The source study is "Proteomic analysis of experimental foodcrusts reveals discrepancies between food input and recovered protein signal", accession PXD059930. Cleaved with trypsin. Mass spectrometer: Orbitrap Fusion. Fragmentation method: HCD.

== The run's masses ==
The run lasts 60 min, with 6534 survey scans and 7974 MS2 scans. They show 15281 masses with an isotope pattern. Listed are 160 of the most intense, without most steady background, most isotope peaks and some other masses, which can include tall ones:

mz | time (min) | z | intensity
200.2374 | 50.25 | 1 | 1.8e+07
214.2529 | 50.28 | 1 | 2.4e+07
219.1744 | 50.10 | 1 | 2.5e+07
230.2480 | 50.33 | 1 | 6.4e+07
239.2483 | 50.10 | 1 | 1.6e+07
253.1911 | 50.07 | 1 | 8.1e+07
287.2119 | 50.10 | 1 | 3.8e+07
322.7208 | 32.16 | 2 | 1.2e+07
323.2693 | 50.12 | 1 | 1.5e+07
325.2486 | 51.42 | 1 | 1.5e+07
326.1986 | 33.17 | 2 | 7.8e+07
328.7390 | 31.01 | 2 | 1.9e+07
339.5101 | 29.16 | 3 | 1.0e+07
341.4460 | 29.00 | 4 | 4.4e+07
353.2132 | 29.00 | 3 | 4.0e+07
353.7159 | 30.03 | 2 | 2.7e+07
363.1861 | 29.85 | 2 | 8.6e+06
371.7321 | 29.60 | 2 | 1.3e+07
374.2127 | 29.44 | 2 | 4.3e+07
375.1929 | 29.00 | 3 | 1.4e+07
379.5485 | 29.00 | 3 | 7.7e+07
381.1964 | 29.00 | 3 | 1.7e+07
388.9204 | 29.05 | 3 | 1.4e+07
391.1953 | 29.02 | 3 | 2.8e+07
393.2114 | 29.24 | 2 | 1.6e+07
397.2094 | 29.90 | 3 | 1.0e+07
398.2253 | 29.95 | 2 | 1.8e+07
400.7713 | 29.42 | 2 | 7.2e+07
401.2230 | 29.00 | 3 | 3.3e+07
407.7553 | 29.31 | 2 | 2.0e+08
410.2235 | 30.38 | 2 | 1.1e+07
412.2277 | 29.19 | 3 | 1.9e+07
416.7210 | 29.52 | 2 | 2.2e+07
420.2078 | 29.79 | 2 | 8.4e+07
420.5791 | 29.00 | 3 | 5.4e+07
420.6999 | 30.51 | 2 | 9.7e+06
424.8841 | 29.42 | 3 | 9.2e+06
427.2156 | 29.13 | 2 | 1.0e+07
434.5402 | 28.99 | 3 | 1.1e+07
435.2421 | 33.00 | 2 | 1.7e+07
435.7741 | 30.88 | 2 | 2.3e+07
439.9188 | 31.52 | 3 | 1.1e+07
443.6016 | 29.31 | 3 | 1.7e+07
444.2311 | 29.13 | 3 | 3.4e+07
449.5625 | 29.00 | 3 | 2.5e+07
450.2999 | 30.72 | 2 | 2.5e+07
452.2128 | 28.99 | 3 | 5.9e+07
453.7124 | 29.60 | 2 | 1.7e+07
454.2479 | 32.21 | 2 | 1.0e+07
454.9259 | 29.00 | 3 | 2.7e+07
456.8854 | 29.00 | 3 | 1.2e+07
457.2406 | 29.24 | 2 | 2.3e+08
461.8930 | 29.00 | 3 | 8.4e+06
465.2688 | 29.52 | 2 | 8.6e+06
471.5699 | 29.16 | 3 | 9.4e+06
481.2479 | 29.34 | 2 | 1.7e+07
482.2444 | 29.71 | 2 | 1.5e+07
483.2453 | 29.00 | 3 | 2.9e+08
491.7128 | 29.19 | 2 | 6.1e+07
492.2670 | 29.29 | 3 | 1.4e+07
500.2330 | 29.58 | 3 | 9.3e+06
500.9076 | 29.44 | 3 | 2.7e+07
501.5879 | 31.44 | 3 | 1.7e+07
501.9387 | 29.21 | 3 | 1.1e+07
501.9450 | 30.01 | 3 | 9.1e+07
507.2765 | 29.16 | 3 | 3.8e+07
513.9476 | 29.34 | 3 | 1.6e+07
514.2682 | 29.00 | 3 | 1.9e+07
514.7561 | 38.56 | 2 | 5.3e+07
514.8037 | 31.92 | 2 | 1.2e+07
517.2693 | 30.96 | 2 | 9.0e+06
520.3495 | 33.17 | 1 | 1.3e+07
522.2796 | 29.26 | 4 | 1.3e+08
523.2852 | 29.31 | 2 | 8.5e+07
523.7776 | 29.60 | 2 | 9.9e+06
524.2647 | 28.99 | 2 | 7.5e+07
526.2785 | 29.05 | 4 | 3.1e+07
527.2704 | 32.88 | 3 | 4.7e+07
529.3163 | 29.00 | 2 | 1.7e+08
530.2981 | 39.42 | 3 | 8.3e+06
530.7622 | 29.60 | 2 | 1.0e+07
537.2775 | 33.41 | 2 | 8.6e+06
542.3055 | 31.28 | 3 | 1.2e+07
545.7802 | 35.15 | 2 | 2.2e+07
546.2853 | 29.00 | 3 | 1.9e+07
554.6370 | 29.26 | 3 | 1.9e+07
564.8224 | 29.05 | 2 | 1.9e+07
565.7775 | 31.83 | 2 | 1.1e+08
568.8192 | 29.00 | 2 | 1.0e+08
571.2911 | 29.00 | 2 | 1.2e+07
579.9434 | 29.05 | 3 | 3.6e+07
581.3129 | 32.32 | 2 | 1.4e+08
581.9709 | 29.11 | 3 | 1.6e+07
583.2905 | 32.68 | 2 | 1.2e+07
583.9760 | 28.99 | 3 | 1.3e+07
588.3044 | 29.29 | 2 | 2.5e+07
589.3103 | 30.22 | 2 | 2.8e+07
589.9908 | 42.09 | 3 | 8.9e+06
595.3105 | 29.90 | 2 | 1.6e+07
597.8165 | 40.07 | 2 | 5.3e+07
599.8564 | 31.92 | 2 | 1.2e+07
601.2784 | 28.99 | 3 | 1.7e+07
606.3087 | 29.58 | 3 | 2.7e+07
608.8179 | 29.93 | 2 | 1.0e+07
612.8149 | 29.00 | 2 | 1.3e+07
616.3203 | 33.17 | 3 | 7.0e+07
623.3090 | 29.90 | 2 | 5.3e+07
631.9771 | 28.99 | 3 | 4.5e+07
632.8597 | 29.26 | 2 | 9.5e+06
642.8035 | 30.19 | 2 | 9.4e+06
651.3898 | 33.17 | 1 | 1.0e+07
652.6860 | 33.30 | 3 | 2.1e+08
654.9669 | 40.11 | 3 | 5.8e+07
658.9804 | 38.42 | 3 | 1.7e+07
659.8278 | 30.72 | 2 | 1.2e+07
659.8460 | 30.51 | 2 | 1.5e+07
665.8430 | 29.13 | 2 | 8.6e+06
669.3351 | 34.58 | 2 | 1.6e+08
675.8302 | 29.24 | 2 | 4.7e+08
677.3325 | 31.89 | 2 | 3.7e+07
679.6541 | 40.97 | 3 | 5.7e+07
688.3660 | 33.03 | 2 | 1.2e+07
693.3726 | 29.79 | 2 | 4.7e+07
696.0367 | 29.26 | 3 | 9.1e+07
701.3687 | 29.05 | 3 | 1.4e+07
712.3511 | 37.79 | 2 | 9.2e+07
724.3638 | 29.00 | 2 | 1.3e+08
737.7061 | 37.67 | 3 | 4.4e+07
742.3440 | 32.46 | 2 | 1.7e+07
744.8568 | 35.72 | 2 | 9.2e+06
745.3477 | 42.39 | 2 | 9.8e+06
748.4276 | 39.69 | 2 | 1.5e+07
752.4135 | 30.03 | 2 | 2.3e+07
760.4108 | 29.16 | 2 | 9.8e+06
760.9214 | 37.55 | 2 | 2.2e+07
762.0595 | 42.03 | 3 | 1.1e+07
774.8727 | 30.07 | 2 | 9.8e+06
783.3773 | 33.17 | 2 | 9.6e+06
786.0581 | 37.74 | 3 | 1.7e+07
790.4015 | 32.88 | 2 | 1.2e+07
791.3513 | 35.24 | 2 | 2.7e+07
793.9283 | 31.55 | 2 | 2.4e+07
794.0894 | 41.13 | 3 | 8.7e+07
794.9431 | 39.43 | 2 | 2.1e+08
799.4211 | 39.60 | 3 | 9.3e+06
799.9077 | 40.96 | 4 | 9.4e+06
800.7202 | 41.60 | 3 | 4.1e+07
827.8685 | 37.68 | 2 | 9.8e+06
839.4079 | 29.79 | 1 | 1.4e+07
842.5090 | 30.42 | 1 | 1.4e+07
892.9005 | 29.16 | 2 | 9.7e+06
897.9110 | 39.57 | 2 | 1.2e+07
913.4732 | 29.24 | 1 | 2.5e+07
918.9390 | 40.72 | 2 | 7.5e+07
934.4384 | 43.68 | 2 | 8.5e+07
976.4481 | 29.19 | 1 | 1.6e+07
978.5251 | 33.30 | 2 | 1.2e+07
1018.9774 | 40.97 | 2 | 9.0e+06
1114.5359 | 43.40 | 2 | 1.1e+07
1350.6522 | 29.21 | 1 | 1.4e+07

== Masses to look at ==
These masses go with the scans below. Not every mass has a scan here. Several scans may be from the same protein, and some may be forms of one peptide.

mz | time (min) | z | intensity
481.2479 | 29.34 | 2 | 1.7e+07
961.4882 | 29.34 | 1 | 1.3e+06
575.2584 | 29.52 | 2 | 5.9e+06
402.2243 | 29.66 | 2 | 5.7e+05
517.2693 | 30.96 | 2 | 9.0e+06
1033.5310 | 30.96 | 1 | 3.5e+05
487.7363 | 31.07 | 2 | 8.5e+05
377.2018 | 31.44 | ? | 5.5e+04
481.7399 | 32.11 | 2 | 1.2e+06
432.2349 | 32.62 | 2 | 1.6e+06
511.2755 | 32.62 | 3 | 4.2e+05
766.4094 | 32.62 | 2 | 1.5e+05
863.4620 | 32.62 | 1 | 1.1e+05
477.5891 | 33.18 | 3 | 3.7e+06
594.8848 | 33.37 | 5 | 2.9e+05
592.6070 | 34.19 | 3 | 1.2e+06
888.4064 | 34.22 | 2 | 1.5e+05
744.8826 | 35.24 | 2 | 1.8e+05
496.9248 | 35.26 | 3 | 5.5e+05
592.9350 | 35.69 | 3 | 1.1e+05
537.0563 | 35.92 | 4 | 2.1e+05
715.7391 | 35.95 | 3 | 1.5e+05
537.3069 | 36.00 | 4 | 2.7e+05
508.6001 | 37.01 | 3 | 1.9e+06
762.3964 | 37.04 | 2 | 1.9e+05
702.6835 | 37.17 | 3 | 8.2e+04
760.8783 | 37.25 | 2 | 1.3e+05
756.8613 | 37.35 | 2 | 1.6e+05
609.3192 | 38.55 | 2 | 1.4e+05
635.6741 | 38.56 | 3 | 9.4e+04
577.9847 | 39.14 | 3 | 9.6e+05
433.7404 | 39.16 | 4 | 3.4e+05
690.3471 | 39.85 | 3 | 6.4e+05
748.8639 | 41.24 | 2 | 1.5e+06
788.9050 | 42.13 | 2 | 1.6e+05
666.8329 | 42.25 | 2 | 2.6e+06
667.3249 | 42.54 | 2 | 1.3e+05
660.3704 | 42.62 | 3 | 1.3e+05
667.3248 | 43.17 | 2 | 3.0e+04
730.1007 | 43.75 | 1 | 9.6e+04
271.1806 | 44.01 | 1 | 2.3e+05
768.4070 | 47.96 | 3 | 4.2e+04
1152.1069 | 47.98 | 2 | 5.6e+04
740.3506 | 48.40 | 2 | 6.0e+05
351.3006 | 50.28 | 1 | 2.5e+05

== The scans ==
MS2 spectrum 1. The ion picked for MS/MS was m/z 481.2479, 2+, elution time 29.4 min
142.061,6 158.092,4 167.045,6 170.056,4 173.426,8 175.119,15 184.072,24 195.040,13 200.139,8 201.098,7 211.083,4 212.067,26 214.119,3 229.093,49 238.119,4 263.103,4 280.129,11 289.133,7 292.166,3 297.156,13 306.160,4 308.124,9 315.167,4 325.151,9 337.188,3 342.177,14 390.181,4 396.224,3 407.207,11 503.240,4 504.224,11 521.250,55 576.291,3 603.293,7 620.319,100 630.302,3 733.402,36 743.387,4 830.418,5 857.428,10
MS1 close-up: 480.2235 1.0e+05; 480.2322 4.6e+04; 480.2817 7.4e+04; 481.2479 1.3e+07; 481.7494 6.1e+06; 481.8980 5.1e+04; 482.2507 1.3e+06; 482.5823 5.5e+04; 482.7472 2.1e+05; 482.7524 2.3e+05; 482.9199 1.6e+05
Matches:
- NNIVNTMR (99%)
Source protein: Alpha-1,4 glucan phosphorylase (pygma, B5DG55, Salmo salar)
Peak annotations: 175.119 is y1 +R, 306.160 is y2 +M, 407.207 is y3 +T, 521.250 is y4 +N, 620.319 is y5 +V, 733.402 is y6 +I, 229.093 is b2 +NN, 342.177 is b3 +I, 158.092 is y1-NH3, 289.133 is y2-NH3, 390.181 is y3-NH3, 503.240 is y4-H2O, 504.224 is y4-NH3, 603.293 is y5-NH3, 830.418 is y7-NH3, 211.083 is b2-H2O, 212.067 is b2-NH3, 325.151 is b3-NH3, 201.098 is a2, 214.119 is internal-VN, 297.156 is internal-VNT-H2O, 315.167 is internal-VNT

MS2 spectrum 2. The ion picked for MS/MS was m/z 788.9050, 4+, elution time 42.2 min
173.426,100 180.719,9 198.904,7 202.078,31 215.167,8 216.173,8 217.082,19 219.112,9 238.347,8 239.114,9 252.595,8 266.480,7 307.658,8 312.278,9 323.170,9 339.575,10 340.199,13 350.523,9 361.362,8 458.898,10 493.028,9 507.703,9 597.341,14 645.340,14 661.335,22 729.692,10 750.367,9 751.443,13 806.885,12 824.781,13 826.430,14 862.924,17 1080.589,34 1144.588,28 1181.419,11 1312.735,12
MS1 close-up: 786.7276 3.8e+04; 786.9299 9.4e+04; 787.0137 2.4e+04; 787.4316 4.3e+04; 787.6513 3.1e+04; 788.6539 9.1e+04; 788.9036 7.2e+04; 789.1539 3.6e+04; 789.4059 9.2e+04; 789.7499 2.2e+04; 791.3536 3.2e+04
Matches:
- TDFAELPNKVAIQLNDTHPAM(ox)AIPELMR selected as M+1 (40%)
- TDFAELPNKVAIQLNDTHP(ox)AMAIPELMR selected as M+1 (10%)
- TDFAELPNKVAIQLNDTHPAMAIPELM(ox)R selected as M+1 (5%)
The fragments leave the site open.
Source protein: Alpha-1,4 glucan phosphorylase (pygma, B5DG55, Salmo salar) (or a close relative), if the peptide is right
Peak annotations (best match): 645.340 is y5, 323.170 is y5(2+), 1144.588 is y10, 862.924 is y15(2+), 217.082 is b2 +TD, 1080.589 is y10-CH4SO

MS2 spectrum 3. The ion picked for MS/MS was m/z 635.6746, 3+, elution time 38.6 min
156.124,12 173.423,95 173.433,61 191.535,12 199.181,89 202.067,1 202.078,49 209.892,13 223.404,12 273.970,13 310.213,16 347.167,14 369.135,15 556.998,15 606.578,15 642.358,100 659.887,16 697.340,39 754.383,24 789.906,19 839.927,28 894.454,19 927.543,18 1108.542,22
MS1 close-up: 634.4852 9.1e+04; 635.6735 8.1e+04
Matches:
- LITAIGEVVN(deam)HDPVVGDR (85%)
Source protein: a variant or close relative of Alpha-1,4 glucan phosphorylase (pygma, B5DG55, Salmo salar)
Peak annotations: 347.167 is y3 +GDR, 642.358 is y6 +PVV, 894.454 is y8 +HD, 1108.542 is y10 +VN(deam), 697.340 is y13(2+) +GEV, 839.927 is y16(2+) +TAI, 310.213 is b3-H2O, 199.181 is a2

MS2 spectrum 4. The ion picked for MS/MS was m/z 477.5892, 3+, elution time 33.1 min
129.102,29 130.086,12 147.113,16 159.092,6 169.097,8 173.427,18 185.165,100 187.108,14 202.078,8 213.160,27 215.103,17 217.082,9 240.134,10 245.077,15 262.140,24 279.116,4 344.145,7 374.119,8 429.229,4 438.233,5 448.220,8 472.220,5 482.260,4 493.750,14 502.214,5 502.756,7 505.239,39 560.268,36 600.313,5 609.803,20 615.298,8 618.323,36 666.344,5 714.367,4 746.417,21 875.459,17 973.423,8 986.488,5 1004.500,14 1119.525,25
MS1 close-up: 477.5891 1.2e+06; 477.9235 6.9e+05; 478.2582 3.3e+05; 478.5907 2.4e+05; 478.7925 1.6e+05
Matches:
- VLVDEEKLGWDK (99%)
Source protein: a variant or close relative of Alpha-1,4 glucan phosphorylase (pygma, B5DG55, Salmo salar)
Peak annotations: 147.113 is y1 +K, 262.140 is y2 +D, 448.220 is y3 +W, 505.239 is y4 +G, 618.323 is y5 +L, 746.417 is y6 +K, 875.459 is y7 +E, 438.233 is y7(2+), 1004.500 is y8 +E, 502.756 is y8(2+), 1119.525 is y9 +D, 560.268 is y9(2+), 609.803 is y10(2+) +V, 666.344 is y11(2+) +L, 213.160 is b2 +VL, 129.102 is y1-H2O, 130.086 is y1-NH3, 600.313 is y5-H2O, 429.229 is y7-H2O(2+), 986.488 is y8-H2O, 493.750 is y8-H2O(2+), 185.165 is a2, 187.108 is internal-VD-CO, 215.103 is internal-VD, 217.082 is internal-DE-CO, 245.077 is internal-DE, 344.145 is internal-VDE, 374.119 is internal-DEE, 472.220 is internal-LGWD, 502.214 is internal-DEEK, 159.092 is Imm-W

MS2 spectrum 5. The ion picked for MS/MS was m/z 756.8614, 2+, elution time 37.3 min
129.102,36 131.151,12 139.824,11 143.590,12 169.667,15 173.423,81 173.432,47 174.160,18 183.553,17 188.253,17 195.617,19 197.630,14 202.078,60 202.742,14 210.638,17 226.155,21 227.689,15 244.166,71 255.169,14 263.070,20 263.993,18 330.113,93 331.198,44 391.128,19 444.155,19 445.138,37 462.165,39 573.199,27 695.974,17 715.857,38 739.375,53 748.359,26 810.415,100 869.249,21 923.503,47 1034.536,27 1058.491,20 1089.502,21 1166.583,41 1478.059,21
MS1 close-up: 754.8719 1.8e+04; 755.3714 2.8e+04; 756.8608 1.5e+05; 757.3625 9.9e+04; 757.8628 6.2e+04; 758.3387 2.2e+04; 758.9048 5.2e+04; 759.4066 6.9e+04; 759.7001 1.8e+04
Matches:
- QAM(ox)DQIAGGFFSPK (99%)
Source protein: a variant or close relative of Alpha-1,4 glucan phosphorylase (pygma, B5DG55, Salmo salar)
Peak annotations: 244.166 is y2 +PK, 331.198 is y3 +S, 739.375 is y7, 810.415 is y8 +A, 923.503 is y9 +I, 1166.583 is y11 +DQ, 462.165 is b4, 129.102 is y1-H2O, 226.155 is y2-H2O, 1034.536 is y10-NH3, 330.113 is b3-NH3, 444.155 is b4-H2O, 445.138 is b4-NH3, 573.199 is b5-NH3, 748.359 is parent-NH3(2+), 263.070 is internal-M(ox)D, 391.128 is internal-M(ox)DQ

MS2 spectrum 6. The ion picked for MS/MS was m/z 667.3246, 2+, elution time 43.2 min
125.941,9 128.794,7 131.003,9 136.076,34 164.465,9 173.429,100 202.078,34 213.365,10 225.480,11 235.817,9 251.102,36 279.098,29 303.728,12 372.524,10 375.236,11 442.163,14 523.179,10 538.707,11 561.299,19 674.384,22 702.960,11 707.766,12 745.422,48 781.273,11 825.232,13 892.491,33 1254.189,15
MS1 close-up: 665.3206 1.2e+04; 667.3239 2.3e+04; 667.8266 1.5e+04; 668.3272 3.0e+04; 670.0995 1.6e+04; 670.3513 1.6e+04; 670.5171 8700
Matches:
- DYYFALAN(deam)TVR (98%)
Source protein: Alpha-1,4 glucan phosphorylase (pygma, B5DG55, Salmo salar)
Peak annotations: 375.236 is y3 +TVR, 561.299 is y5 +AN(deam), 674.384 is y6 +L, 745.422 is y7 +A, 892.491 is y8 +F, 279.098 is b2 +DY, 442.163 is b3 +Y, 251.102 is a2, 136.076 is Imm-Y

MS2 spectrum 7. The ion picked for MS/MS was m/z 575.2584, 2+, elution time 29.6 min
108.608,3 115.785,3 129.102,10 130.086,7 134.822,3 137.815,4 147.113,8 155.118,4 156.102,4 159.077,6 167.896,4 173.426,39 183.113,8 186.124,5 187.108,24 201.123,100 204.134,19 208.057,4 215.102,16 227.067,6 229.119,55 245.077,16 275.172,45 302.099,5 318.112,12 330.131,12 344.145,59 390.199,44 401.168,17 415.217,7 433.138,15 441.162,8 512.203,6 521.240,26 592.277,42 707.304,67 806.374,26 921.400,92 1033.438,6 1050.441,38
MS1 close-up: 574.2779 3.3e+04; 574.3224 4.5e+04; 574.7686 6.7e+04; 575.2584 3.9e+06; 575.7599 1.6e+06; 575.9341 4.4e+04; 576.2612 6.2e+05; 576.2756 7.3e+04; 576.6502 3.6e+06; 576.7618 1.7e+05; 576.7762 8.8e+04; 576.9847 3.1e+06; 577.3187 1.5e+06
Matches:
- VEDVDAMDAGK (99%)
Source protein: a variant or close relative of Alpha-1,4 glucan phosphorylase (pygma, B5DG55, Salmo salar)
Peak annotations: 147.113 is y1 +K, 204.134 is y2 +G, 275.172 is y3 +A, 390.199 is y4 +D, 521.240 is y5 +M, 592.277 is y6 +A, 707.304 is y7 +D, 806.374 is y8 +V, 921.400 is y9 +D, 1050.441 is y10 +E, 229.119 is b2 +VE, 344.145 is b3 +D, 129.102 is y1-H2O, 130.086 is y1-NH3, 186.124 is y2-H2O, 187.108 is y2-NH3, 201.123 is a2, 215.102 is internal-DV, 227.067 is internal-ED-H2O, 245.077 is internal-ED, 318.112 is internal-DAM, 330.131 is internal-DVD, 401.168 is internal-DVDA, 433.138 is internal-DAMD

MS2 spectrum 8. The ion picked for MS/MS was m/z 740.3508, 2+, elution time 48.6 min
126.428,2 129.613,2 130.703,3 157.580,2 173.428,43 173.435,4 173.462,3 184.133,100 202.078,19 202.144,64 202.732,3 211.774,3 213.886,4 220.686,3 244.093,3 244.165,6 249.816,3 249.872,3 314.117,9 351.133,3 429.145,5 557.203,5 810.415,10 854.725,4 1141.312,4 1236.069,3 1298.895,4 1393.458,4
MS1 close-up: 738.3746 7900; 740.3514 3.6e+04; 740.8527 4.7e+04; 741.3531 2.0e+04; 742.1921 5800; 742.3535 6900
Relative to scan 5, this peptide measures about 33.02 Da lighter. Recurring here: that scan's y2 and y8. Moved by the same mass: that scan's b4 to 429.145.
Matches:
- (pyro)-QAMDQIAGGFFSPK (90%)
Source protein: a variant or close relative of Alpha-1,4 glucan phosphorylase (pygma, B5DG55, Salmo salar)
Peak annotations: 244.165 is y2 +PK, 810.415 is y8, 314.117 is b3 +(pyro)-QAM, 429.145 is b4 +D, 557.203 is b5 +Q

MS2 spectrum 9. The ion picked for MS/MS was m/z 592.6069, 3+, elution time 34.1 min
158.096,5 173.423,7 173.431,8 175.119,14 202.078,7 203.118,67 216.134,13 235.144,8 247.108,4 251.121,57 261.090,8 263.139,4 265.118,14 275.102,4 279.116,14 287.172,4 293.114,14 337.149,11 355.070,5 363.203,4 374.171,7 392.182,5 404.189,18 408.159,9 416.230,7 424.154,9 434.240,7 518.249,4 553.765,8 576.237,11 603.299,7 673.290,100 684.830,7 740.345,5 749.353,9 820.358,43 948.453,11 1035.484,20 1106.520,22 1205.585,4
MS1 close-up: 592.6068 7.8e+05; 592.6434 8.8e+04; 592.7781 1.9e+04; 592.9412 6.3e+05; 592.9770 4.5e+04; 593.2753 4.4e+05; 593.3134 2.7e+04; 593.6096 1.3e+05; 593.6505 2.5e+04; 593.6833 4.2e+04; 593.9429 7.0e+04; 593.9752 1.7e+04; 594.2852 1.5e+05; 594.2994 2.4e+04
Matches:
- FMEYVASKFPGDNDR (99%)
Source protein: a variant or close relative of Alpha-1,4 glucan phosphorylase (pygma, B5DG55, Salmo salar)
Peak annotations: 175.119 is y1 +R, 404.189 is y3 +ND, 576.237 is y5 +GD, 673.290 is y6 +P, 337.149 is y6(2+), 820.358 is y7 +F, 948.453 is y8 +K, 1035.484 is y9 +S, 518.249 is y9(2+), 1106.520 is y10 +A, 553.765 is y10(2+), 1205.585 is y11 +V, 603.299 is y11(2+), 684.830 is y12(2+) +Y, 749.353 is y13(2+) +E, 279.116 is b2 +FM, 408.159 is b3 +E, 740.345 is y13-H2O(2+), 251.121 is a2, 216.134 is internal-SK, 235.144 is internal-YV-CO, 261.090 is internal-ME, 263.139 is internal-YV, 265.118 is internal-EY-CO, 275.102 is internal-EY-H2O, 287.172 is internal-ASK, 293.114 is internal-EY, 363.203 is internal-SKF, 374.171 is internal-EYV-H2O, 392.182 is internal-EYV, 424.154 is internal-MEY, 434.240 is internal-ASKF

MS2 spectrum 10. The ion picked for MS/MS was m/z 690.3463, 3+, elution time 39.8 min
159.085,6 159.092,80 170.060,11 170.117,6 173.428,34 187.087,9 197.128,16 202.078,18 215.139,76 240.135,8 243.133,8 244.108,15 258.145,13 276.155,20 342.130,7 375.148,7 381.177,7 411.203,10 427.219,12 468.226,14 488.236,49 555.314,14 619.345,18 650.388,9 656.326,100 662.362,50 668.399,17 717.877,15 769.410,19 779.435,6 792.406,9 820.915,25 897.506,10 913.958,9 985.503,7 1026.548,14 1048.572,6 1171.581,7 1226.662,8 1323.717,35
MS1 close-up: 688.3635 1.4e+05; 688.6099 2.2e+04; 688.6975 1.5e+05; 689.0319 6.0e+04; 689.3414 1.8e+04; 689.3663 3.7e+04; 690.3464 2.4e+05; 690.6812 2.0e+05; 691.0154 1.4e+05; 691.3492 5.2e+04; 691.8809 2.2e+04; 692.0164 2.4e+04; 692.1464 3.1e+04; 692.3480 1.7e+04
Matches:
- EIWGMEPSLEKIPAPDEK (99%)
Source protein: a variant or close relative of Alpha-1,4 glucan phosphorylase (pygma, B5DG55, Salmo salar)
Peak annotations: 276.155 is y2 +EK, 488.236 is y4 +PD, 656.326 is y6 +PA, 769.410 is y7 +I, 897.506 is y8 +K, 1026.548 is y9 +E, 1226.662 is y11 +SL, 1323.717 is y12 +P, 662.362 is y12(2+), 792.406 is y14(2+) +ME, 820.915 is y15(2+) +G, 913.958 is y16(2+) +W, 243.133 is b2 +EI, 258.145 is y2-H2O, 717.877 is y13-H2O(2+), 411.203 is b3-H2O, 468.226 is b4-H2O, 215.139 is a2, 244.108 is internal-WG, 342.130 is internal-PDE, 375.148 is internal-WGM, 381.177 is internal-PAPD, 427.219 is internal-EPSL, 555.314 is internal-PSLEK, 668.399 is internal-PSLEKI, 159.092 is Imm-W

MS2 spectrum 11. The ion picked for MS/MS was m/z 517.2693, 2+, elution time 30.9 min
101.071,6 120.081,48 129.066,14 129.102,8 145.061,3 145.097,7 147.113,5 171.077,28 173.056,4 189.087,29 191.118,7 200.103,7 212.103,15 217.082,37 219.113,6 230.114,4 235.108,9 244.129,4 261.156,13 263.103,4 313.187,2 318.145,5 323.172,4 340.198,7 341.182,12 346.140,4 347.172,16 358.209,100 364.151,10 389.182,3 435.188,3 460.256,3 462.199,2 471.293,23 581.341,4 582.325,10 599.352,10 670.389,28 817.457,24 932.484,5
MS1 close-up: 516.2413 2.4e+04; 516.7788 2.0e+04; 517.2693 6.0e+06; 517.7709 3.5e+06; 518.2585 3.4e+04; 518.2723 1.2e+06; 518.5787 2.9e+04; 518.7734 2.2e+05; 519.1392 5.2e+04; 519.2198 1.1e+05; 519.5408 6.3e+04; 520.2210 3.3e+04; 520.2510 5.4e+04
Matches:
- TDFAQLPNK (99%)
Source protein: Alpha-1,4 glucan phosphorylase (pygma, B5DG55, Salmo salar)
Peak annotations: 147.113 is y1 +K, 261.156 is y2 +N, 358.209 is y3 +P, 471.293 is y4 +L, 599.352 is y5 +Q, 670.389 is y6 +A, 817.457 is y7 +F, 932.484 is y8 +D, 217.082 is b2 +TD, 364.151 is b3 +F, 435.188 is b4 +A, 129.102 is y1-H2O, 244.129 is y2-NH3, 340.198 is y3-H2O, 341.182 is y3-NH3, 582.325 is y5-NH3, 346.140 is b3-H2O, 189.087 is a2, 191.118 is internal-FA-CO, 200.103 is internal-AQ, 212.103 is internal-PN, 219.113 is internal-FA, 235.108 is internal-DF-CO, 263.103 is internal-DF, 313.187 is internal-AQL, 347.172 is internal-FAQ, 460.256 is internal-FAQL, 462.199 is internal-DFAQ, 101.071 is Imm-Q, 120.081 is Imm-F

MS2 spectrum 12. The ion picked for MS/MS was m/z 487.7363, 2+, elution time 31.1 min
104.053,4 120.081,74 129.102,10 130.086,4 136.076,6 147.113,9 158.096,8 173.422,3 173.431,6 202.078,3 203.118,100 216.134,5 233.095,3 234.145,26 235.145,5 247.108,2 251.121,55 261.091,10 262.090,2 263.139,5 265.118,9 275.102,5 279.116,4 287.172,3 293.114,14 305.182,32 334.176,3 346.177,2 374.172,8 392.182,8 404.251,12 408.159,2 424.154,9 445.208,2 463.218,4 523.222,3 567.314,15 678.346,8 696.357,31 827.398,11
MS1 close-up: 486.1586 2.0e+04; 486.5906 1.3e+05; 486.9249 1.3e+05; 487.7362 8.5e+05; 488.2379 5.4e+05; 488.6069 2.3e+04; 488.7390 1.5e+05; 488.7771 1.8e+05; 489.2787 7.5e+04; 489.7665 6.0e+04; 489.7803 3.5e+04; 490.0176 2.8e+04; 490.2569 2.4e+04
Compared with scan 9, the neutral mass is about 801.34 Da lighter. Recurring here: that scan's b2 and b3. Shifted by that mass: scan 9's y8 to 147.113 (y1 here), y9 to 234.145 (y2 here), y10 to 305.182 (y3 here), y11 to 404.251 (y4 here).
Matches:
- FMEYVASK (99%)
Source protein: a variant or close relative of Alpha-1,4 glucan phosphorylase (pygma, B5DG55, Salmo salar)
Peak annotations: 147.113 is y1 +K, 234.145 is y2 +S, 305.182 is y3 +A, 404.251 is y4 +V, 567.314 is y5 +Y, 696.357 is y6 +E, 827.398 is y7 +M, 279.116 is b2 +FM, 408.159 is b3 +E, 129.102 is y1-H2O, 130.086 is y1-NH3, 216.134 is y2-H2O, 287.172 is y3-H2O, 678.346 is y6-H2O, 251.121 is a2, 233.095 is internal-ME-CO, 235.145 is internal-YV-CO, 261.091 is internal-ME, 263.139 is internal-YV, 265.118 is internal-EY-CO, 275.102 is internal-EY-H2O, 293.114 is internal-EY, 334.176 is internal-YVA, 374.172 is internal-EYV-H2O, 392.182 is internal-EYV, 424.154 is internal-MEY, 463.218 is internal-EYVA, 523.222 is internal-MEYV, 104.053 is Imm-M, 120.081 is Imm-F, 136.076 is Imm-Y

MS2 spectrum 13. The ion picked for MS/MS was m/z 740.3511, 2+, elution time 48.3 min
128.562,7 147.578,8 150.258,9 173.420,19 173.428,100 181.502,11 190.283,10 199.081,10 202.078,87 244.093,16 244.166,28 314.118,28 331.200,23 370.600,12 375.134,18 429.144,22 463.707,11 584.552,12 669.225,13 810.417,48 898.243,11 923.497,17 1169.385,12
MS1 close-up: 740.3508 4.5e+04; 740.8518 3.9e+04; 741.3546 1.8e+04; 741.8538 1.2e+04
The same precursor as scan 8 and at about the same time. The peaks in common include that scan's b3, b4, y2 and y8.
Matches:
- (pyro)-QAMDQIAGGFFSPK (90%)
Source protein: a variant or close relative of Alpha-1,4 glucan phosphorylase (pygma, B5DG55, Salmo salar)
Peak annotations: 244.166 is y2 +PK, 331.200 is y3 +S, 810.417 is y8, 923.497 is y9 +I, 314.118 is b3 +(pyro)-QAM, 429.144 is b4 +D, 375.134 is internal-MDQ

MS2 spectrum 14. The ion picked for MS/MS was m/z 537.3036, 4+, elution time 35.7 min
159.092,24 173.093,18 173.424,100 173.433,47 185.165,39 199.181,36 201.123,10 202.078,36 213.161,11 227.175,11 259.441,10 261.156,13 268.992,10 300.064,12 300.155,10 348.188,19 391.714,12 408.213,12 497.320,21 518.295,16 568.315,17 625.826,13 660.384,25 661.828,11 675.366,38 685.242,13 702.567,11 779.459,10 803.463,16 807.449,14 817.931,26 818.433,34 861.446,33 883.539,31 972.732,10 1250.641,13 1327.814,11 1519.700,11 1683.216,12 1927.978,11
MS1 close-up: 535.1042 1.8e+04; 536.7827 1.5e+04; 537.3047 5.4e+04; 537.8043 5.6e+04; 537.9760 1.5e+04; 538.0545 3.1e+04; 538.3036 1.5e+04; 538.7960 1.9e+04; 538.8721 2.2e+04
Matches:
- LITAIGEVVN(deam)HDPVVGDRLK (90%)
Source protein: a variant or close relative of Alpha-1,4 glucan phosphorylase (pygma, B5DG55, Salmo salar)
Peak annotations: 883.539 is y8, 568.315 is y10(2+) +HD, 1250.641 is y11 +N(deam), 625.826 is y11(2+), 675.366 is y12(2+) +V, 817.931 is y15(2+) +GEV, 227.175 is b2 +LI, 779.459 is b8-H2O, 199.181 is a2, 300.155 is internal-IGE, 818.433 is y15(2+) 13C

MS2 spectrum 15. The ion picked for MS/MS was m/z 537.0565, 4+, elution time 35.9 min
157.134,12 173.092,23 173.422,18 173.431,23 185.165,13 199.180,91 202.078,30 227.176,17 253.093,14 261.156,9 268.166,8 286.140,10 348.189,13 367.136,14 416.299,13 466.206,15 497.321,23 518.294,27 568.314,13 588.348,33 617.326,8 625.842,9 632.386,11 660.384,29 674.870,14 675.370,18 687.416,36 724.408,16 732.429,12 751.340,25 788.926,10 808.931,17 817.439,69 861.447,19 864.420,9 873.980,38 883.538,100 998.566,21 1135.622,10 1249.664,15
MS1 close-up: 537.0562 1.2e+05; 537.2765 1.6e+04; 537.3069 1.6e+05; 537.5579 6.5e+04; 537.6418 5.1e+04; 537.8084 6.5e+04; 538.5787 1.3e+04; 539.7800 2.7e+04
Relative to scan 14, this peptide measures about 0.99 Da lighter. The peaks in common include that scan's b2, y8 and y10(2+). Shifted by that mass, divided by the ion's charge: that scan's y11 to 1249.664, y12(2+) to 674.870, y15(2+) to 817.439.
Matches:
- LITAIGEVVNHDPVVGDRLK (99%)
Source protein: a variant or close relative of Alpha-1,4 glucan phosphorylase (pygma, B5DG55, Salmo salar)
Peak annotations: 416.299 is y3 +RLK, 588.348 is y5 +GD, 687.416 is y6 +V, 883.538 is y8 +PV, 998.566 is y9 +D, 1135.622 is y10 +H, 568.314 is y10(2+), 1249.664 is y11 +N, 674.870 is y12(2+) +V, 724.408 is y13(2+) +V, 788.926 is y14(2+) +E, 817.439 is y15(2+) +G, 873.980 is y16(2+) +I, 227.176 is b2 +LI, 808.931 is y15-NH3(2+), 199.180 is a2, 173.092 is internal-TA, 253.093 is internal-HD, 286.140 is internal-GEV, 367.136 is internal-NHD, 466.206 is internal-VNHD, 675.370 is y12(2+) 13C

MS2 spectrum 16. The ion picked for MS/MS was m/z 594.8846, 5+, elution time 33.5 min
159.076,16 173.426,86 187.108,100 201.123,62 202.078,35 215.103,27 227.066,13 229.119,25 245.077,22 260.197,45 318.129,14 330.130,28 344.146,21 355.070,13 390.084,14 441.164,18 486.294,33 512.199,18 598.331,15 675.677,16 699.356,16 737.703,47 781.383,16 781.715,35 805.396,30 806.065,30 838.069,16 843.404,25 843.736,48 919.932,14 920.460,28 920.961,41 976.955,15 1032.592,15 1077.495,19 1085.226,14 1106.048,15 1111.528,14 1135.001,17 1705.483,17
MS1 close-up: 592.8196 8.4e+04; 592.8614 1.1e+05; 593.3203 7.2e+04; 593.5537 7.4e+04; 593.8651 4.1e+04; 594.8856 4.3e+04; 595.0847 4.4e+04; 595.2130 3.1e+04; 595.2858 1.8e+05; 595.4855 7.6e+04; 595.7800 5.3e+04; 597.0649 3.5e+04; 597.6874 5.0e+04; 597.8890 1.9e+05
Matches:
- VEDVDAMDAGKGYHASEYYNRIPELK (90%)
Source protein: a variant or close relative of Alpha-1,4 glucan phosphorylase (pygma, B5DG55, Salmo salar)
Peak annotations: 260.197 is y2 +LK, 486.294 is y4 +PE, 1032.592 is y8, 598.331 is y9(2+) +Y, 920.460 is y15(2+), 675.677 is y17(3+) +GK, 699.356 is y18(3+) +A, 1106.048 is y19(2+) +D, 737.703 is y19(3+), 781.383 is y20(3+) +M, 843.404 is y22(3+) +DA, 229.119 is b2 +VE, 344.146 is b3 +D, 201.123 is a2, 330.130 is internal-DVD, 781.715 is y20(3+) 13C, 843.736 is y22(3+) 13C, 920.961 is y15(2+) 13C

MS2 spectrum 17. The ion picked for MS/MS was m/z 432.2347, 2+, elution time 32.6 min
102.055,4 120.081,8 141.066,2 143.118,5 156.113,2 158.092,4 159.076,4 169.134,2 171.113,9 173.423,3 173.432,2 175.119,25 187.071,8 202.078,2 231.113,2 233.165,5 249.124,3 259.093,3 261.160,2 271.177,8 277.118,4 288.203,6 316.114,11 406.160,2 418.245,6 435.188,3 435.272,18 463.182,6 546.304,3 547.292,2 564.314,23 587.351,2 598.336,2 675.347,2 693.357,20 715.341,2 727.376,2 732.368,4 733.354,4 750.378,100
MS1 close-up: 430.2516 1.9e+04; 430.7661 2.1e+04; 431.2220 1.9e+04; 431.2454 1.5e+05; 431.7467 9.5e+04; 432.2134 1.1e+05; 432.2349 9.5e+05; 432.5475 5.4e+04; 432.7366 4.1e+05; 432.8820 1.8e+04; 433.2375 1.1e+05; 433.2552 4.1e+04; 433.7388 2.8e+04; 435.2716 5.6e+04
Matches:
- IGEEFIR (99%)
Source protein: a variant or close relative of Alpha-1,4 glucan phosphorylase (pygma, B5DG55, Salmo salar)
Peak annotations: 175.119 is y1 +R, 288.203 is y2 +I, 435.272 is y3 +F, 564.314 is y4 +E, 693.357 is y5 +E, 750.378 is y6 +G, 171.113 is b2 +IG, 158.092 is y1-NH3, 271.177 is y2-NH3, 418.245 is y3-NH3, 546.304 is y4-H2O, 547.292 is y4-NH3, 675.347 is y5-H2O, 732.368 is y6-H2O, 733.354 is y6-NH3, 143.118 is a2, 159.076 is internal-GE-CO, 187.071 is internal-GE, 233.165 is internal-FI-CO, 249.124 is internal-EF-CO, 259.093 is internal-EE, 261.160 is internal-FI, 277.118 is internal-EF, 316.114 is internal-GEE, 406.160 is internal-EEF, 463.182 is internal-GEEF, 102.055 is Imm-E, 120.081 is Imm-F

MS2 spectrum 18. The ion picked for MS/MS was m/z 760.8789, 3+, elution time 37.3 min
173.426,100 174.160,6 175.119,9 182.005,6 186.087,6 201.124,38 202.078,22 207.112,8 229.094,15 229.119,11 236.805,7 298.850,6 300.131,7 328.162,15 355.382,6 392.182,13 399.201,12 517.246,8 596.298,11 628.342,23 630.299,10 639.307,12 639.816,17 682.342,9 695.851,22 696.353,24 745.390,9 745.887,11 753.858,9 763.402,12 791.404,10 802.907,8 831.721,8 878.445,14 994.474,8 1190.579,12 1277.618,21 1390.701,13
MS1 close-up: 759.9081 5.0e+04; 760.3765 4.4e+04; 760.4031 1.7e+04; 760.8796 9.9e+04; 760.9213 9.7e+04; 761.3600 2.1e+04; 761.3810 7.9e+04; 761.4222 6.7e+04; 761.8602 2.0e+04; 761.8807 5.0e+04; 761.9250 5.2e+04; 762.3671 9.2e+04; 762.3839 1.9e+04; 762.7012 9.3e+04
Matches: unknown

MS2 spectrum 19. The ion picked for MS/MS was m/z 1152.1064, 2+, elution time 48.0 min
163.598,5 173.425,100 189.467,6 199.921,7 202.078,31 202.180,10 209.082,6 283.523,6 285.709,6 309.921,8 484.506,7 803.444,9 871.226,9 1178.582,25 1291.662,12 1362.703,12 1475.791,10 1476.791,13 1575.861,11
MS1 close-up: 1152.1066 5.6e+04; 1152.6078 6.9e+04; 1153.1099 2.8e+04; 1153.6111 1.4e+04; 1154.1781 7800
Matches:
- WVDTQVVLALPYDTPIPGYR (90%)
Source protein: Alpha-1,4 glucan phosphorylase (pygma, B5DG55, Salmo salar)
Peak annotations: 803.444 is y7, 1178.582 is y10 +PYD, 1291.662 is y11 +L, 1362.703 is y12 +A, 1475.791 is y13 +L, 1476.791 is y13 13C

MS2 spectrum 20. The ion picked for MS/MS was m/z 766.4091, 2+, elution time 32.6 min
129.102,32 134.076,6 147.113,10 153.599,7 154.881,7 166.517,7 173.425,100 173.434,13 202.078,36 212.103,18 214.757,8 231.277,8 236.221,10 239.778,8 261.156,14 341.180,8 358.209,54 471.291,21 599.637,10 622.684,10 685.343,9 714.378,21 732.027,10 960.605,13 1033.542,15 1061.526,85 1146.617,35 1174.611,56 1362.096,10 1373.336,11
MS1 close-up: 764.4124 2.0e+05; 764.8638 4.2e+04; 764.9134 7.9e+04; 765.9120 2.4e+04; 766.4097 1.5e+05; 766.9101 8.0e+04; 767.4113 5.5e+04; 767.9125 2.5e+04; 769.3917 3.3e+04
Matches:
- EIVRTDFAELPNK (90%)
Source protein: Alpha-1,4 glucan phosphorylase (pygma, B5DG55, Salmo salar) (or a close relative)
Peak annotations: 147.113 is y1 +K, 261.156 is y2 +N, 358.209 is y3 +P, 471.291 is y4 +L, 714.378 is b6, 1061.526 is b9 +FAE, 1174.611 is b10 +L, 129.102 is y1-H2O, 341.180 is y3-NH3, 1146.617 is a10, 212.103 is internal-PN

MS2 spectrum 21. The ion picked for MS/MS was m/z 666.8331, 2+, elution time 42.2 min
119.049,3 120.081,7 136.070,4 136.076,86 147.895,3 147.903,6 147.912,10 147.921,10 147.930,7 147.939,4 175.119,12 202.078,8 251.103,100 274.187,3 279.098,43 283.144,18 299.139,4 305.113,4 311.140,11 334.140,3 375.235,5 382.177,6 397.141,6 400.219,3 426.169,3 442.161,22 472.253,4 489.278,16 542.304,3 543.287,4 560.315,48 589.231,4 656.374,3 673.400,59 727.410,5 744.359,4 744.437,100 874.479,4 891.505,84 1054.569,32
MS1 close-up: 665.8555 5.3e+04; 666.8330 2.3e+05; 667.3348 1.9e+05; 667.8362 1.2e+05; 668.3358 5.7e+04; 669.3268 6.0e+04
Against scan 6, this peptide measures about 0.98 Da lighter. The peaks in common include that scan's b2, b3 and y3. Moved by the same mass: that scan's y5 to 560.315, y6 to 673.400, y7 to 744.437, y8 to 891.505.
Matches:
- DYYFALANTVR (99%)
Source protein: Alpha-1,4 glucan phosphorylase (pygma, B5DG55, Salmo salar)
Peak annotations: 175.119 is y1 +R, 274.187 is y2 +V, 375.235 is y3 +T, 489.278 is y4 +N, 560.315 is y5 +A, 673.400 is y6 +L, 744.437 is y7 +A, 891.505 is y8 +F, 1054.569 is y9 +Y, 279.098 is b2 +DY, 442.161 is b3 +Y, 589.231 is b4 +F, 472.253 is y4-NH3, 542.304 is y5-H2O, 543.287 is y5-NH3, 656.374 is y6-NH3, 727.410 is y7-NH3, 874.479 is y8-NH3, 251.103 is a2, 283.144 is internal-YF-CO, 311.140 is internal-YF, 382.177 is internal-YFA, 400.219 is internal-LANT, 120.081 is Imm-F, 136.076 is Imm-Y

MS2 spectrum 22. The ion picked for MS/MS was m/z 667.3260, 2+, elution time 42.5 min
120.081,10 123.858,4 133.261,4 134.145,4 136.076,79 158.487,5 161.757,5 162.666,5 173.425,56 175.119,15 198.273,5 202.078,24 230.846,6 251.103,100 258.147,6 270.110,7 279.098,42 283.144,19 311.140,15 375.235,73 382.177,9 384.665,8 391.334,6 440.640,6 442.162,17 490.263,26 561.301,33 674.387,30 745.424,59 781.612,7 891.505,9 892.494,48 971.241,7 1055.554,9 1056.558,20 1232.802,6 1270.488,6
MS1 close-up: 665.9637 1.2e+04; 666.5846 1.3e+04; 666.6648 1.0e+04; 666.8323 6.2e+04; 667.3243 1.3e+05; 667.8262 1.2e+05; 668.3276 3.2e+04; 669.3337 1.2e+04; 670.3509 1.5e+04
The same precursor as scan 6. Shared peaks include scan 6's b2, b3, y3, y5, y6, y7 and y8.
Matches:
- DYYFALAN(deam)TVR (99%)
Source protein: Alpha-1,4 glucan phosphorylase (pygma, B5DG55, Salmo salar)
Peak annotations: 175.119 is y1 +R, 375.235 is y3 +TV, 490.263 is y4 +N(deam), 561.301 is y5 +A, 674.387 is y6 +L, 745.424 is y7 +A, 892.494 is y8 +F, 1055.554 is y9 +Y, 279.098 is b2 +DY, 442.162 is b3 +Y, 251.103 is a2, 283.144 is internal-YF-CO, 311.140 is internal-YF, 382.177 is internal-YFA, 120.081 is Imm-F, 136.076 is Imm-Y

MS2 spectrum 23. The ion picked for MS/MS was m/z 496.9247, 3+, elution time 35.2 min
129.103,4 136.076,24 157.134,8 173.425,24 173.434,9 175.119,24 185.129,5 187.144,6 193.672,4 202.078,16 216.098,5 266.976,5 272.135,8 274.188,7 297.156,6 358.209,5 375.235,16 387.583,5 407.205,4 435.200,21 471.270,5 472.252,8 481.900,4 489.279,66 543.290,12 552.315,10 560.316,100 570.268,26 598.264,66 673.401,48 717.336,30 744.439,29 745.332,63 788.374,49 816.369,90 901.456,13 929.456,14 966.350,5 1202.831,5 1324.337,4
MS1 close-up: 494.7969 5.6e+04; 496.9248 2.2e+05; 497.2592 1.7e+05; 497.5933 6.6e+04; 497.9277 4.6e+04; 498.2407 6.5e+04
Compared with scan 21, the neutral mass is about 156.10 Da heavier. Shared peaks include that scan's y1, y2, y3, y4, y5, y6 and y7. Moved by the same mass: scan 21's b2 to 435.200 (b3 here), b3 to 598.264 (b4 here), b4 to 745.332 (b5 here).
Matches:
- RDYYFALANTVR (99%)
Source protein: Alpha-1,4 glucan phosphorylase (pygma, B5DG55, Salmo salar)
Peak annotations: 175.119 is y1 +R, 274.188 is y2 +V, 375.235 is y3 +T, 489.279 is y4 +N, 560.316 is y5 +A, 673.401 is y6 +L, 744.439 is y7 +A, 272.135 is b2 +RD, 435.200 is b3 +Y, 598.264 is b4 +Y, 745.332 is b5 +F, 816.369 is b6 +A, 929.456 is b7 +L, 358.209 is y3-NH3, 471.270 is y4-H2O, 472.252 is y4-NH3, 543.290 is y5-NH3, 407.205 is a3, 570.268 is a4, 717.336 is a5, 788.374 is a6, 901.456 is a7, 157.134 is internal-AL-CO, 185.129 is internal-AL, 216.098 is internal-NT, 136.076 is Imm-Y

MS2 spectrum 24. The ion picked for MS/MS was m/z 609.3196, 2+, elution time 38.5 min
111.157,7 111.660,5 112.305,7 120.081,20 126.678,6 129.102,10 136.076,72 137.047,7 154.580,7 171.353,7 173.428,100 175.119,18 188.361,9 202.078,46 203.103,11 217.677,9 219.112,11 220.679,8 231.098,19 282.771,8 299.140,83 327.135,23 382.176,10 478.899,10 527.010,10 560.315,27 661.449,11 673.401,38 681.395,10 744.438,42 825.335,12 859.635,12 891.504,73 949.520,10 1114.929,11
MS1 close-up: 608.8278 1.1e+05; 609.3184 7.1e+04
Compared with scan 21, the neutral mass is about 115.03 Da lighter. Recurring here: that scan's y1, y5, y6, y7 and y8. Moved by the same mass: that scan's b3 to 327.135 (b2 here).
Matches:
- YYFALANTVR (99%)
Source protein: Alpha-1,4 glucan phosphorylase (pygma, B5DG55, Salmo salar)
Peak annotations: 175.119 is y1 +R, 560.315 is y5, 673.401 is y6 +L, 744.438 is y7 +A, 891.504 is y8 +F, 327.135 is b2 +YY, 299.140 is a2, 219.112 is internal-FA, 382.176 is internal-YFA, 120.081 is Imm-F, 136.076 is Imm-Y

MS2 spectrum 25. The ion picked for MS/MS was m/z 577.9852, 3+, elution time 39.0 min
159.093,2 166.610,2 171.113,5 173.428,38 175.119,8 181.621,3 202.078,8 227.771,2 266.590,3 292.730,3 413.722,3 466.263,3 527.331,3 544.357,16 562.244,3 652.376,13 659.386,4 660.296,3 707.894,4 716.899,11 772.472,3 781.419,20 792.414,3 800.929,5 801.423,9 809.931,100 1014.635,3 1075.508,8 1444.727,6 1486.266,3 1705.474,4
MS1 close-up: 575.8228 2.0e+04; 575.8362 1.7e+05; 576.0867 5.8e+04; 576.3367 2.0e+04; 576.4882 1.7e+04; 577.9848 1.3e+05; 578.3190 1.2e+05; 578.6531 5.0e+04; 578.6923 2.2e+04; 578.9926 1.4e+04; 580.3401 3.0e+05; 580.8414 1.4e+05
Matches:
- IGEEFIRDLDQLKR (99%)
Source protein: a variant or close relative of Alpha-1,4 glucan phosphorylase (pygma, B5DG55, Salmo salar)
Peak annotations: 175.119 is y1 +R, 544.357 is y4 +QLK, 659.386 is y5 +D, 772.472 is y6 +L, 652.376 is y10(2+), 716.899 is y11(2+) +E, 781.419 is y12(2+) +E, 809.931 is y13(2+) +G, 171.113 is b2 +IG, 527.331 is y4-NH3, 707.894 is y11-H2O(2+), 800.929 is y13-H2O(2+), 801.423 is y13-NH3(2+)

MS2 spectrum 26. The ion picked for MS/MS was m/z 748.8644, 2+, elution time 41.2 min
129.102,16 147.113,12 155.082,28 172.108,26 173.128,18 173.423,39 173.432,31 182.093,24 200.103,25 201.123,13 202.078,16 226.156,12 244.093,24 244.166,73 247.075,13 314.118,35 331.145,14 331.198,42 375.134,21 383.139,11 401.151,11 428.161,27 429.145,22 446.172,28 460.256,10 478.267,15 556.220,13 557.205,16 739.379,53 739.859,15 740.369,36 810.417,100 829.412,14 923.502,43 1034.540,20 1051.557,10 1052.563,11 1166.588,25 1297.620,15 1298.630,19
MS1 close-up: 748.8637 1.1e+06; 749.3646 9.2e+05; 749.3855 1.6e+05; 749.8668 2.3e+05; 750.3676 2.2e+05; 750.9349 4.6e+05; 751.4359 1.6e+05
Against scan 5, this peptide measures about 15.99 Da lighter. The peaks in common include scan 5's y2, y3, y7, y8, y9 and y11. Shifted by that mass: that scan's b4 to 446.172.
Matches:
- QAMDQIAGGFFSPK (99%)
Source protein: a variant or close relative of Alpha-1,4 glucan phosphorylase (pygma, B5DG55, Salmo salar)
Peak annotations: 147.113 is y1 +K, 244.166 is y2 +P, 331.198 is y3 +S, 478.267 is y4 +F, 739.379 is y7 +GGF, 810.417 is y8 +A, 923.502 is y9 +I, 1051.557 is y10 +Q, 1166.588 is y11 +D, 1297.620 is y12 +M, 200.103 is b2 +QA, 331.145 is b3 +M, 446.172 is b4 +D, 129.102 is y1-H2O, 226.156 is y2-H2O, 460.256 is y4-H2O, 1034.540 is y10-NH3, 182.093 is b2-H2O, 314.118 is b3-NH3, 428.161 is b4-H2O, 429.145 is b4-NH3, 556.220 is b5-H2O, 557.205 is b5-NH3, 172.108 is a2, 739.859 is parent-H2O(2+), 244.093 is internal-DQ, 247.075 is internal-MD, 375.134 is internal-MDQ, 1052.563 is y10 13C, 1298.630 is y12 13C

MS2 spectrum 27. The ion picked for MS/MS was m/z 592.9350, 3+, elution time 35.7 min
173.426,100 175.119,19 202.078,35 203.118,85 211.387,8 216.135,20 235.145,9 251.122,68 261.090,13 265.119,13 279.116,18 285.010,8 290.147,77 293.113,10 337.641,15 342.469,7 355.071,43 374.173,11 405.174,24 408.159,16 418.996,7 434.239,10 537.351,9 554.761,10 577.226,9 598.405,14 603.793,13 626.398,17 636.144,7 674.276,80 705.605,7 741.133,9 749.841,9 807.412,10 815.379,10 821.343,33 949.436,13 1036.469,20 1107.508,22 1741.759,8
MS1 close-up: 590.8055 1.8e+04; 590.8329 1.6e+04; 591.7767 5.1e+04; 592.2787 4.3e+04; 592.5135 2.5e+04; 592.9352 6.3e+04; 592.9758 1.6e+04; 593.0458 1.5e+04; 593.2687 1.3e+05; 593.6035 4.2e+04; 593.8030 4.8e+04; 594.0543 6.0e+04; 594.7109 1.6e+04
Against scan 9, this peptide measures about 0.98 Da heavier. Recurring here: that scan's b2, b3 and y1. Shifted by that mass, divided by the ion's charge: scan 9's y3 to 405.174, y5 to 577.226, y6 to 674.276, y6(2+) to 337.641, y7 to 821.343.
Matches:
- FMEYVASKFPGDN(deam)DR (99%)
Source protein: a variant or close relative of Alpha-1,4 glucan phosphorylase (pygma, B5DG55, Salmo salar)
Peak annotations: 175.119 is y1 +R, 290.147 is y2 +D, 405.174 is y3 +N(deam), 577.226 is y5 +GD, 674.276 is y6 +P, 337.641 is y6(2+), 821.343 is y7 +F, 949.436 is y8 +K, 1036.469 is y9 +S, 1107.508 is y10 +A, 603.793 is y11(2+) +V, 749.841 is y13(2+) +EY, 279.116 is b2 +FM, 408.159 is b3 +E, 251.122 is a2, 216.135 is internal-SK, 261.090 is internal-ME, 265.119 is internal-EY-CO, 293.113 is internal-EY, 434.239 is internal-ASKF

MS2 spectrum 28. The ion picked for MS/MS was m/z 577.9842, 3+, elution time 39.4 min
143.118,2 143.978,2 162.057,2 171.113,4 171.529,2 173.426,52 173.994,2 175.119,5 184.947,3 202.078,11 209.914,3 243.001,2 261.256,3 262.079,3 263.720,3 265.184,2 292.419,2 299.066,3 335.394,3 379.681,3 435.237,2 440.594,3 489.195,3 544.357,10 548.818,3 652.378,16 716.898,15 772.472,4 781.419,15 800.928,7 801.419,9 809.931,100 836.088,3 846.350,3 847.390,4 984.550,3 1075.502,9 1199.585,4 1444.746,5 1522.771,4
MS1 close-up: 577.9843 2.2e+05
The same precursor as scan 25 and at about the same time. The peaks in common include scan 25's b2, y1, y4, y6, y10(2+), y11(2+), y12(2+) and y13(2+).
Matches:
- IGEEFIRDLDQLKR (99%)
Source protein: a variant or close relative of Alpha-1,4 glucan phosphorylase (pygma, B5DG55, Salmo salar)
Peak annotations: 175.119 is y1 +R, 544.357 is y4 +QLK, 772.472 is y6 +LD, 652.378 is y10(2+), 716.898 is y11(2+) +E, 781.419 is y12(2+) +E, 809.931 is y13(2+) +G, 171.113 is b2 +IG, 800.928 is y13-H2O(2+), 801.419 is y13-NH3(2+), 143.118 is a2

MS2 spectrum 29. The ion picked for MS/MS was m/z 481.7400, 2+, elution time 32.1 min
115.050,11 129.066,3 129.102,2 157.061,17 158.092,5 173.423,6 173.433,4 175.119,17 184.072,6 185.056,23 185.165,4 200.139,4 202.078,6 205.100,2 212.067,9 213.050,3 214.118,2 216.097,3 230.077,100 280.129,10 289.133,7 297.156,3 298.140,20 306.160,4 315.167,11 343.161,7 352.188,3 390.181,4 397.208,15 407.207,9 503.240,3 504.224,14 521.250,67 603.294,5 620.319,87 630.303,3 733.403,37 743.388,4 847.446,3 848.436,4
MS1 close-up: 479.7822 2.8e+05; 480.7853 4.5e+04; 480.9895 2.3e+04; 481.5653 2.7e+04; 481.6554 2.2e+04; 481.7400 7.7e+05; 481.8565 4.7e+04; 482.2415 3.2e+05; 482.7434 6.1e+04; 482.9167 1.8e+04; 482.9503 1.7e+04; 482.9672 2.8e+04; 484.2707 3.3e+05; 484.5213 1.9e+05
Against scan 1, this peptide measures about 0.98 Da heavier. The peaks in common include that scan's y1, y2, y3, y4, y5 and y6. Moved by the same mass: that scan's b2 to 230.077, b3 to 343.161.
Matches:
- N(deam)NIVNTMR (50%)
- NN(deam)IVNTMR (45%)
The fragments leave the site open.
Source protein: Alpha-1,4 glucan phosphorylase (pygma, B5DG55, Salmo salar)
Peak annotations (best match): 175.119 is y1 +R, 306.160 is y2 +M, 407.207 is y3 +T, 521.250 is y4 +N, 620.319 is y5 +V, 733.403 is y6 +I, 847.446 is y7 +N, 230.077 is b2 +N(deam)N, 343.161 is b3 +I, 158.092 is y1-NH3, 289.133 is y2-NH3, 390.181 is y3-NH3, 503.240 is y4-H2O, 504.224 is y4-NH3, 603.294 is y5-NH3, 212.067 is b2-H2O, 213.050 is b2-NH3, 315.167 is a3, 214.118 is internal-VN, 216.097 is internal-NT

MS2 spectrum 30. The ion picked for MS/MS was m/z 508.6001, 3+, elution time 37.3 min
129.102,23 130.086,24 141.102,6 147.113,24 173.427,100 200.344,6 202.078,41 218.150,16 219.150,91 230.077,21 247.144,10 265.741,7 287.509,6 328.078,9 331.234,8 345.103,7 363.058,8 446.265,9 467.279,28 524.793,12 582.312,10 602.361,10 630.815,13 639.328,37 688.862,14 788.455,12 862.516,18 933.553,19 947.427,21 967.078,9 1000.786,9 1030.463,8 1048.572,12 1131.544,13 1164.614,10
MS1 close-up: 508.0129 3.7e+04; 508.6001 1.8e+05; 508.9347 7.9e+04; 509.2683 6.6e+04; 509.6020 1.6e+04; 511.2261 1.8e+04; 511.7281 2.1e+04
Matches:
- FVNDDAFIRDIAK (99%)
Source protein: a variant or close relative of Alpha-1,4 glucan phosphorylase (pygma, B5DG55, Salmo salar)
Peak annotations: 147.113 is y1 +K, 218.150 is y2 +A, 331.234 is y3 +I, 446.265 is y4 +D, 602.361 is y5 +R, 862.516 is y7 +FI, 933.553 is y8 +A, 467.279 is y8(2+), 1048.572 is y9 +D, 524.793 is y9(2+), 582.312 is y10(2+) +D, 639.328 is y11(2+) +N, 688.862 is y12(2+) +V, 247.144 is b2 +FV, 129.102 is y1-H2O, 130.086 is y1-NH3, 630.815 is y11-NH3(2+), 219.150 is a2, 230.077 is internal-ND, 345.103 is internal-NDD

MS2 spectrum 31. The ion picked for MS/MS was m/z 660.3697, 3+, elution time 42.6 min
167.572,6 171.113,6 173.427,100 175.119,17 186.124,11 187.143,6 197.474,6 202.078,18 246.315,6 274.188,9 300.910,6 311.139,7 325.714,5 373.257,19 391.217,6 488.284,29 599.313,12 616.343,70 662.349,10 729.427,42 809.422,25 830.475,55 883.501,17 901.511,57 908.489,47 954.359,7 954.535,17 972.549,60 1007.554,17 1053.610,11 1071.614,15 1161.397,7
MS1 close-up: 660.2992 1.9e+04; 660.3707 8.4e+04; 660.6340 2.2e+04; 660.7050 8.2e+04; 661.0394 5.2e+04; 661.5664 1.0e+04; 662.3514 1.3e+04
Matches:
- LKQEYFVVAATLQDVVR (99%)
Source protein: a variant or close relative of Alpha-1,4 glucan phosphorylase (pygma, B5DG55, Salmo salar)
Peak annotations: 175.119 is y1 +R, 274.188 is y2 +V, 373.257 is y3 +V, 488.284 is y4 +D, 616.343 is y5 +Q, 729.427 is y6 +L, 830.475 is y7 +T, 901.511 is y8 +A, 972.549 is y9 +A, 1071.614 is y10 +V, 662.349 is b5, 809.422 is b6 +F, 908.489 is b7 +V, 1007.554 is b8 +V, 599.313 is y5-NH3, 883.501 is y8-H2O, 954.535 is y9-H2O, 1053.610 is y10-H2O, 171.113 is internal-VA, 311.139 is internal-YF

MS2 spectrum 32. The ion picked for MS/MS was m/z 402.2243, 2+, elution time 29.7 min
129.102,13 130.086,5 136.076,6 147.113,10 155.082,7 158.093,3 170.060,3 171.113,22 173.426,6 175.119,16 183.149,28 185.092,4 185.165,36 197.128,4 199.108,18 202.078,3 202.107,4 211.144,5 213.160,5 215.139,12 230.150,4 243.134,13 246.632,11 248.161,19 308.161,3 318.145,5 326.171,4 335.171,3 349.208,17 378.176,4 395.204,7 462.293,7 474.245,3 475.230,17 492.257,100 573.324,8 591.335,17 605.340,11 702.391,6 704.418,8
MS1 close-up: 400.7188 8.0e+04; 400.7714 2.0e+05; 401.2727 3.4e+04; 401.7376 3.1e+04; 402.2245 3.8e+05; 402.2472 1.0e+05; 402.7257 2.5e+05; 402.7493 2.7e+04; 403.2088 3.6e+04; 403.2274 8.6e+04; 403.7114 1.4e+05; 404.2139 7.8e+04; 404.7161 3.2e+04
Matches:
- TPIPGYR (99%)
Source protein: Alpha-1,4 glucan phosphorylase (pygma, B5DG55, Salmo salar)
Peak annotations: 175.119 is y1 +R, 395.204 is y3 +GY, 492.257 is y4 +P, 246.632 is y4(2+), 605.340 is y5 +I, 702.391 is y6 +P, 199.108 is b2 +TP, 158.093 is y1-NH3, 378.176 is y3-NH3, 474.245 is y4-H2O, 475.230 is y4-NH3, 171.113 is a2, 155.082 is internal-PG, 183.149 is internal-PI-CO, 211.144 is internal-PI, 318.145 is internal-PGY, 136.076 is Imm-Y

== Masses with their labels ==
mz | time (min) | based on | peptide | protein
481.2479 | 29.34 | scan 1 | NNIVNTMR | pygma
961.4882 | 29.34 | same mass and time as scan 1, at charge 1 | NNIVNTMR | pygma
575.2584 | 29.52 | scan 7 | VEDVDAMDAGK | a variant or close relative of pygma
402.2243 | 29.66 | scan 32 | TPIPGYR | pygma
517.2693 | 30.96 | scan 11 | TDFAQLPNK | pygma
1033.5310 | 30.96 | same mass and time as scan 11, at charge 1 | TDFAQLPNK | pygma
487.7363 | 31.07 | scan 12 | FMEYVASK | a variant or close relative of pygma
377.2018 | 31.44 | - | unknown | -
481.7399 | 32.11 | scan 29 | N(deam)NIVNTMR (site uncertain) | pygma
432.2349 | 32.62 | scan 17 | IGEEFIR | a variant or close relative of pygma
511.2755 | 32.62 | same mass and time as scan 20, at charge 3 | EIVRTDFAELPNK | pygma (or a close relative)
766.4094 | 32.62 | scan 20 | EIVRTDFAELPNK | pygma (or a close relative)
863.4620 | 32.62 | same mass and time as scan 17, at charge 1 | IGEEFIR | a variant or close relative of pygma
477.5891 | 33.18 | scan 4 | VLVDEEKLGWDK | a variant or close relative of pygma
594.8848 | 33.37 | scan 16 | VEDVDAMDAGKGYHASEYYNRIPELK | a variant or close relative of pygma
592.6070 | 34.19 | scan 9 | FMEYVASKFPGDNDR | a variant or close relative of pygma
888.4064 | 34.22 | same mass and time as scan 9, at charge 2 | FMEYVASKFPGDNDR | a variant or close relative of pygma
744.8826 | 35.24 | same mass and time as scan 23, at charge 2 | RDYYFALANTVR | pygma
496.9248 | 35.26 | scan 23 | RDYYFALANTVR | pygma
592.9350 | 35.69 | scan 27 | FMEYVASKFPGDN(deam)DR | a variant or close relative of pygma
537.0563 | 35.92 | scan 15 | LITAIGEVVNHDPVVGDRLK | a variant or close relative of pygma
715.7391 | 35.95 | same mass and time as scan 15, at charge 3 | LITAIGEVVNHDPVVGDRLK | a variant or close relative of pygma
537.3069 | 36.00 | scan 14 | LITAIGEVVN(deam)HDPVVGDRLK | a variant or close relative of pygma
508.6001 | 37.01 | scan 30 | FVNDDAFIRDIAK | a variant or close relative of pygma
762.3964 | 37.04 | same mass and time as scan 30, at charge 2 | FVNDDAFIRDIAK | a variant or close relative of pygma
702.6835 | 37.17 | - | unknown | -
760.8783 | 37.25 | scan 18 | unknown | -
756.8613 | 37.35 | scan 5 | QAM(ox)DQIAGGFFSPK | a variant or close relative of pygma
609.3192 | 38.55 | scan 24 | YYFALANTVR | pygma
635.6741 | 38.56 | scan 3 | LITAIGEVVN(deam)HDPVVGDR | a variant or close relative of pygma
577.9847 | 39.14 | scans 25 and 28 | IGEEFIRDLDQLKR | a variant or close relative of pygma
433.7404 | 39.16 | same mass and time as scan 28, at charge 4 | IGEEFIRDLDQLKR | a variant or close relative of pygma
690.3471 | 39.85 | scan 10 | EIWGMEPSLEKIPAPDEK | a variant or close relative of pygma
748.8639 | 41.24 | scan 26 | QAMDQIAGGFFSPK | a variant or close relative of pygma
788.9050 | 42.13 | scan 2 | TDFAELPNKVAIQLNDTHPAM(ox)AIPELMR selected as M+1 (only a guess) | pygma (or a close relative), if the peptide is right
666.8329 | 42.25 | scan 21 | DYYFALANTVR | pygma
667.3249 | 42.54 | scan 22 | DYYFALAN(deam)TVR | pygma
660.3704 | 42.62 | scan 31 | LKQEYFVVAATLQDVVR | a variant or close relative of pygma
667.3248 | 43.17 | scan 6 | DYYFALAN(deam)TVR | pygma
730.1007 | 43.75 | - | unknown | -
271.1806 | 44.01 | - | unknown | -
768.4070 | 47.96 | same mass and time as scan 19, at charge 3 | WVDTQVVLALPYDTPIPGYR | pygma
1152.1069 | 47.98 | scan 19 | WVDTQVVLALPYDTPIPGYR | pygma
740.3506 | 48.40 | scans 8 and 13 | (pyro)-QAMDQIAGGFFSPK | a variant or close relative of pygma
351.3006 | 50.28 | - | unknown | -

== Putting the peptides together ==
- Scans 1, 3, 4, 5, 6, 7, 8, 9, 10, 11, 12, 13, 14, 15, 16, 17, 19, 20, 21, 22, 23, 24, 25, 26, 27, 28, 29, 30, 31 and 32: 21 peptides of Alpha-1,4 glucan phosphorylase (pygma, B5DG55, Salmo salar) or of its close relatives. Scan 2 may belong here too.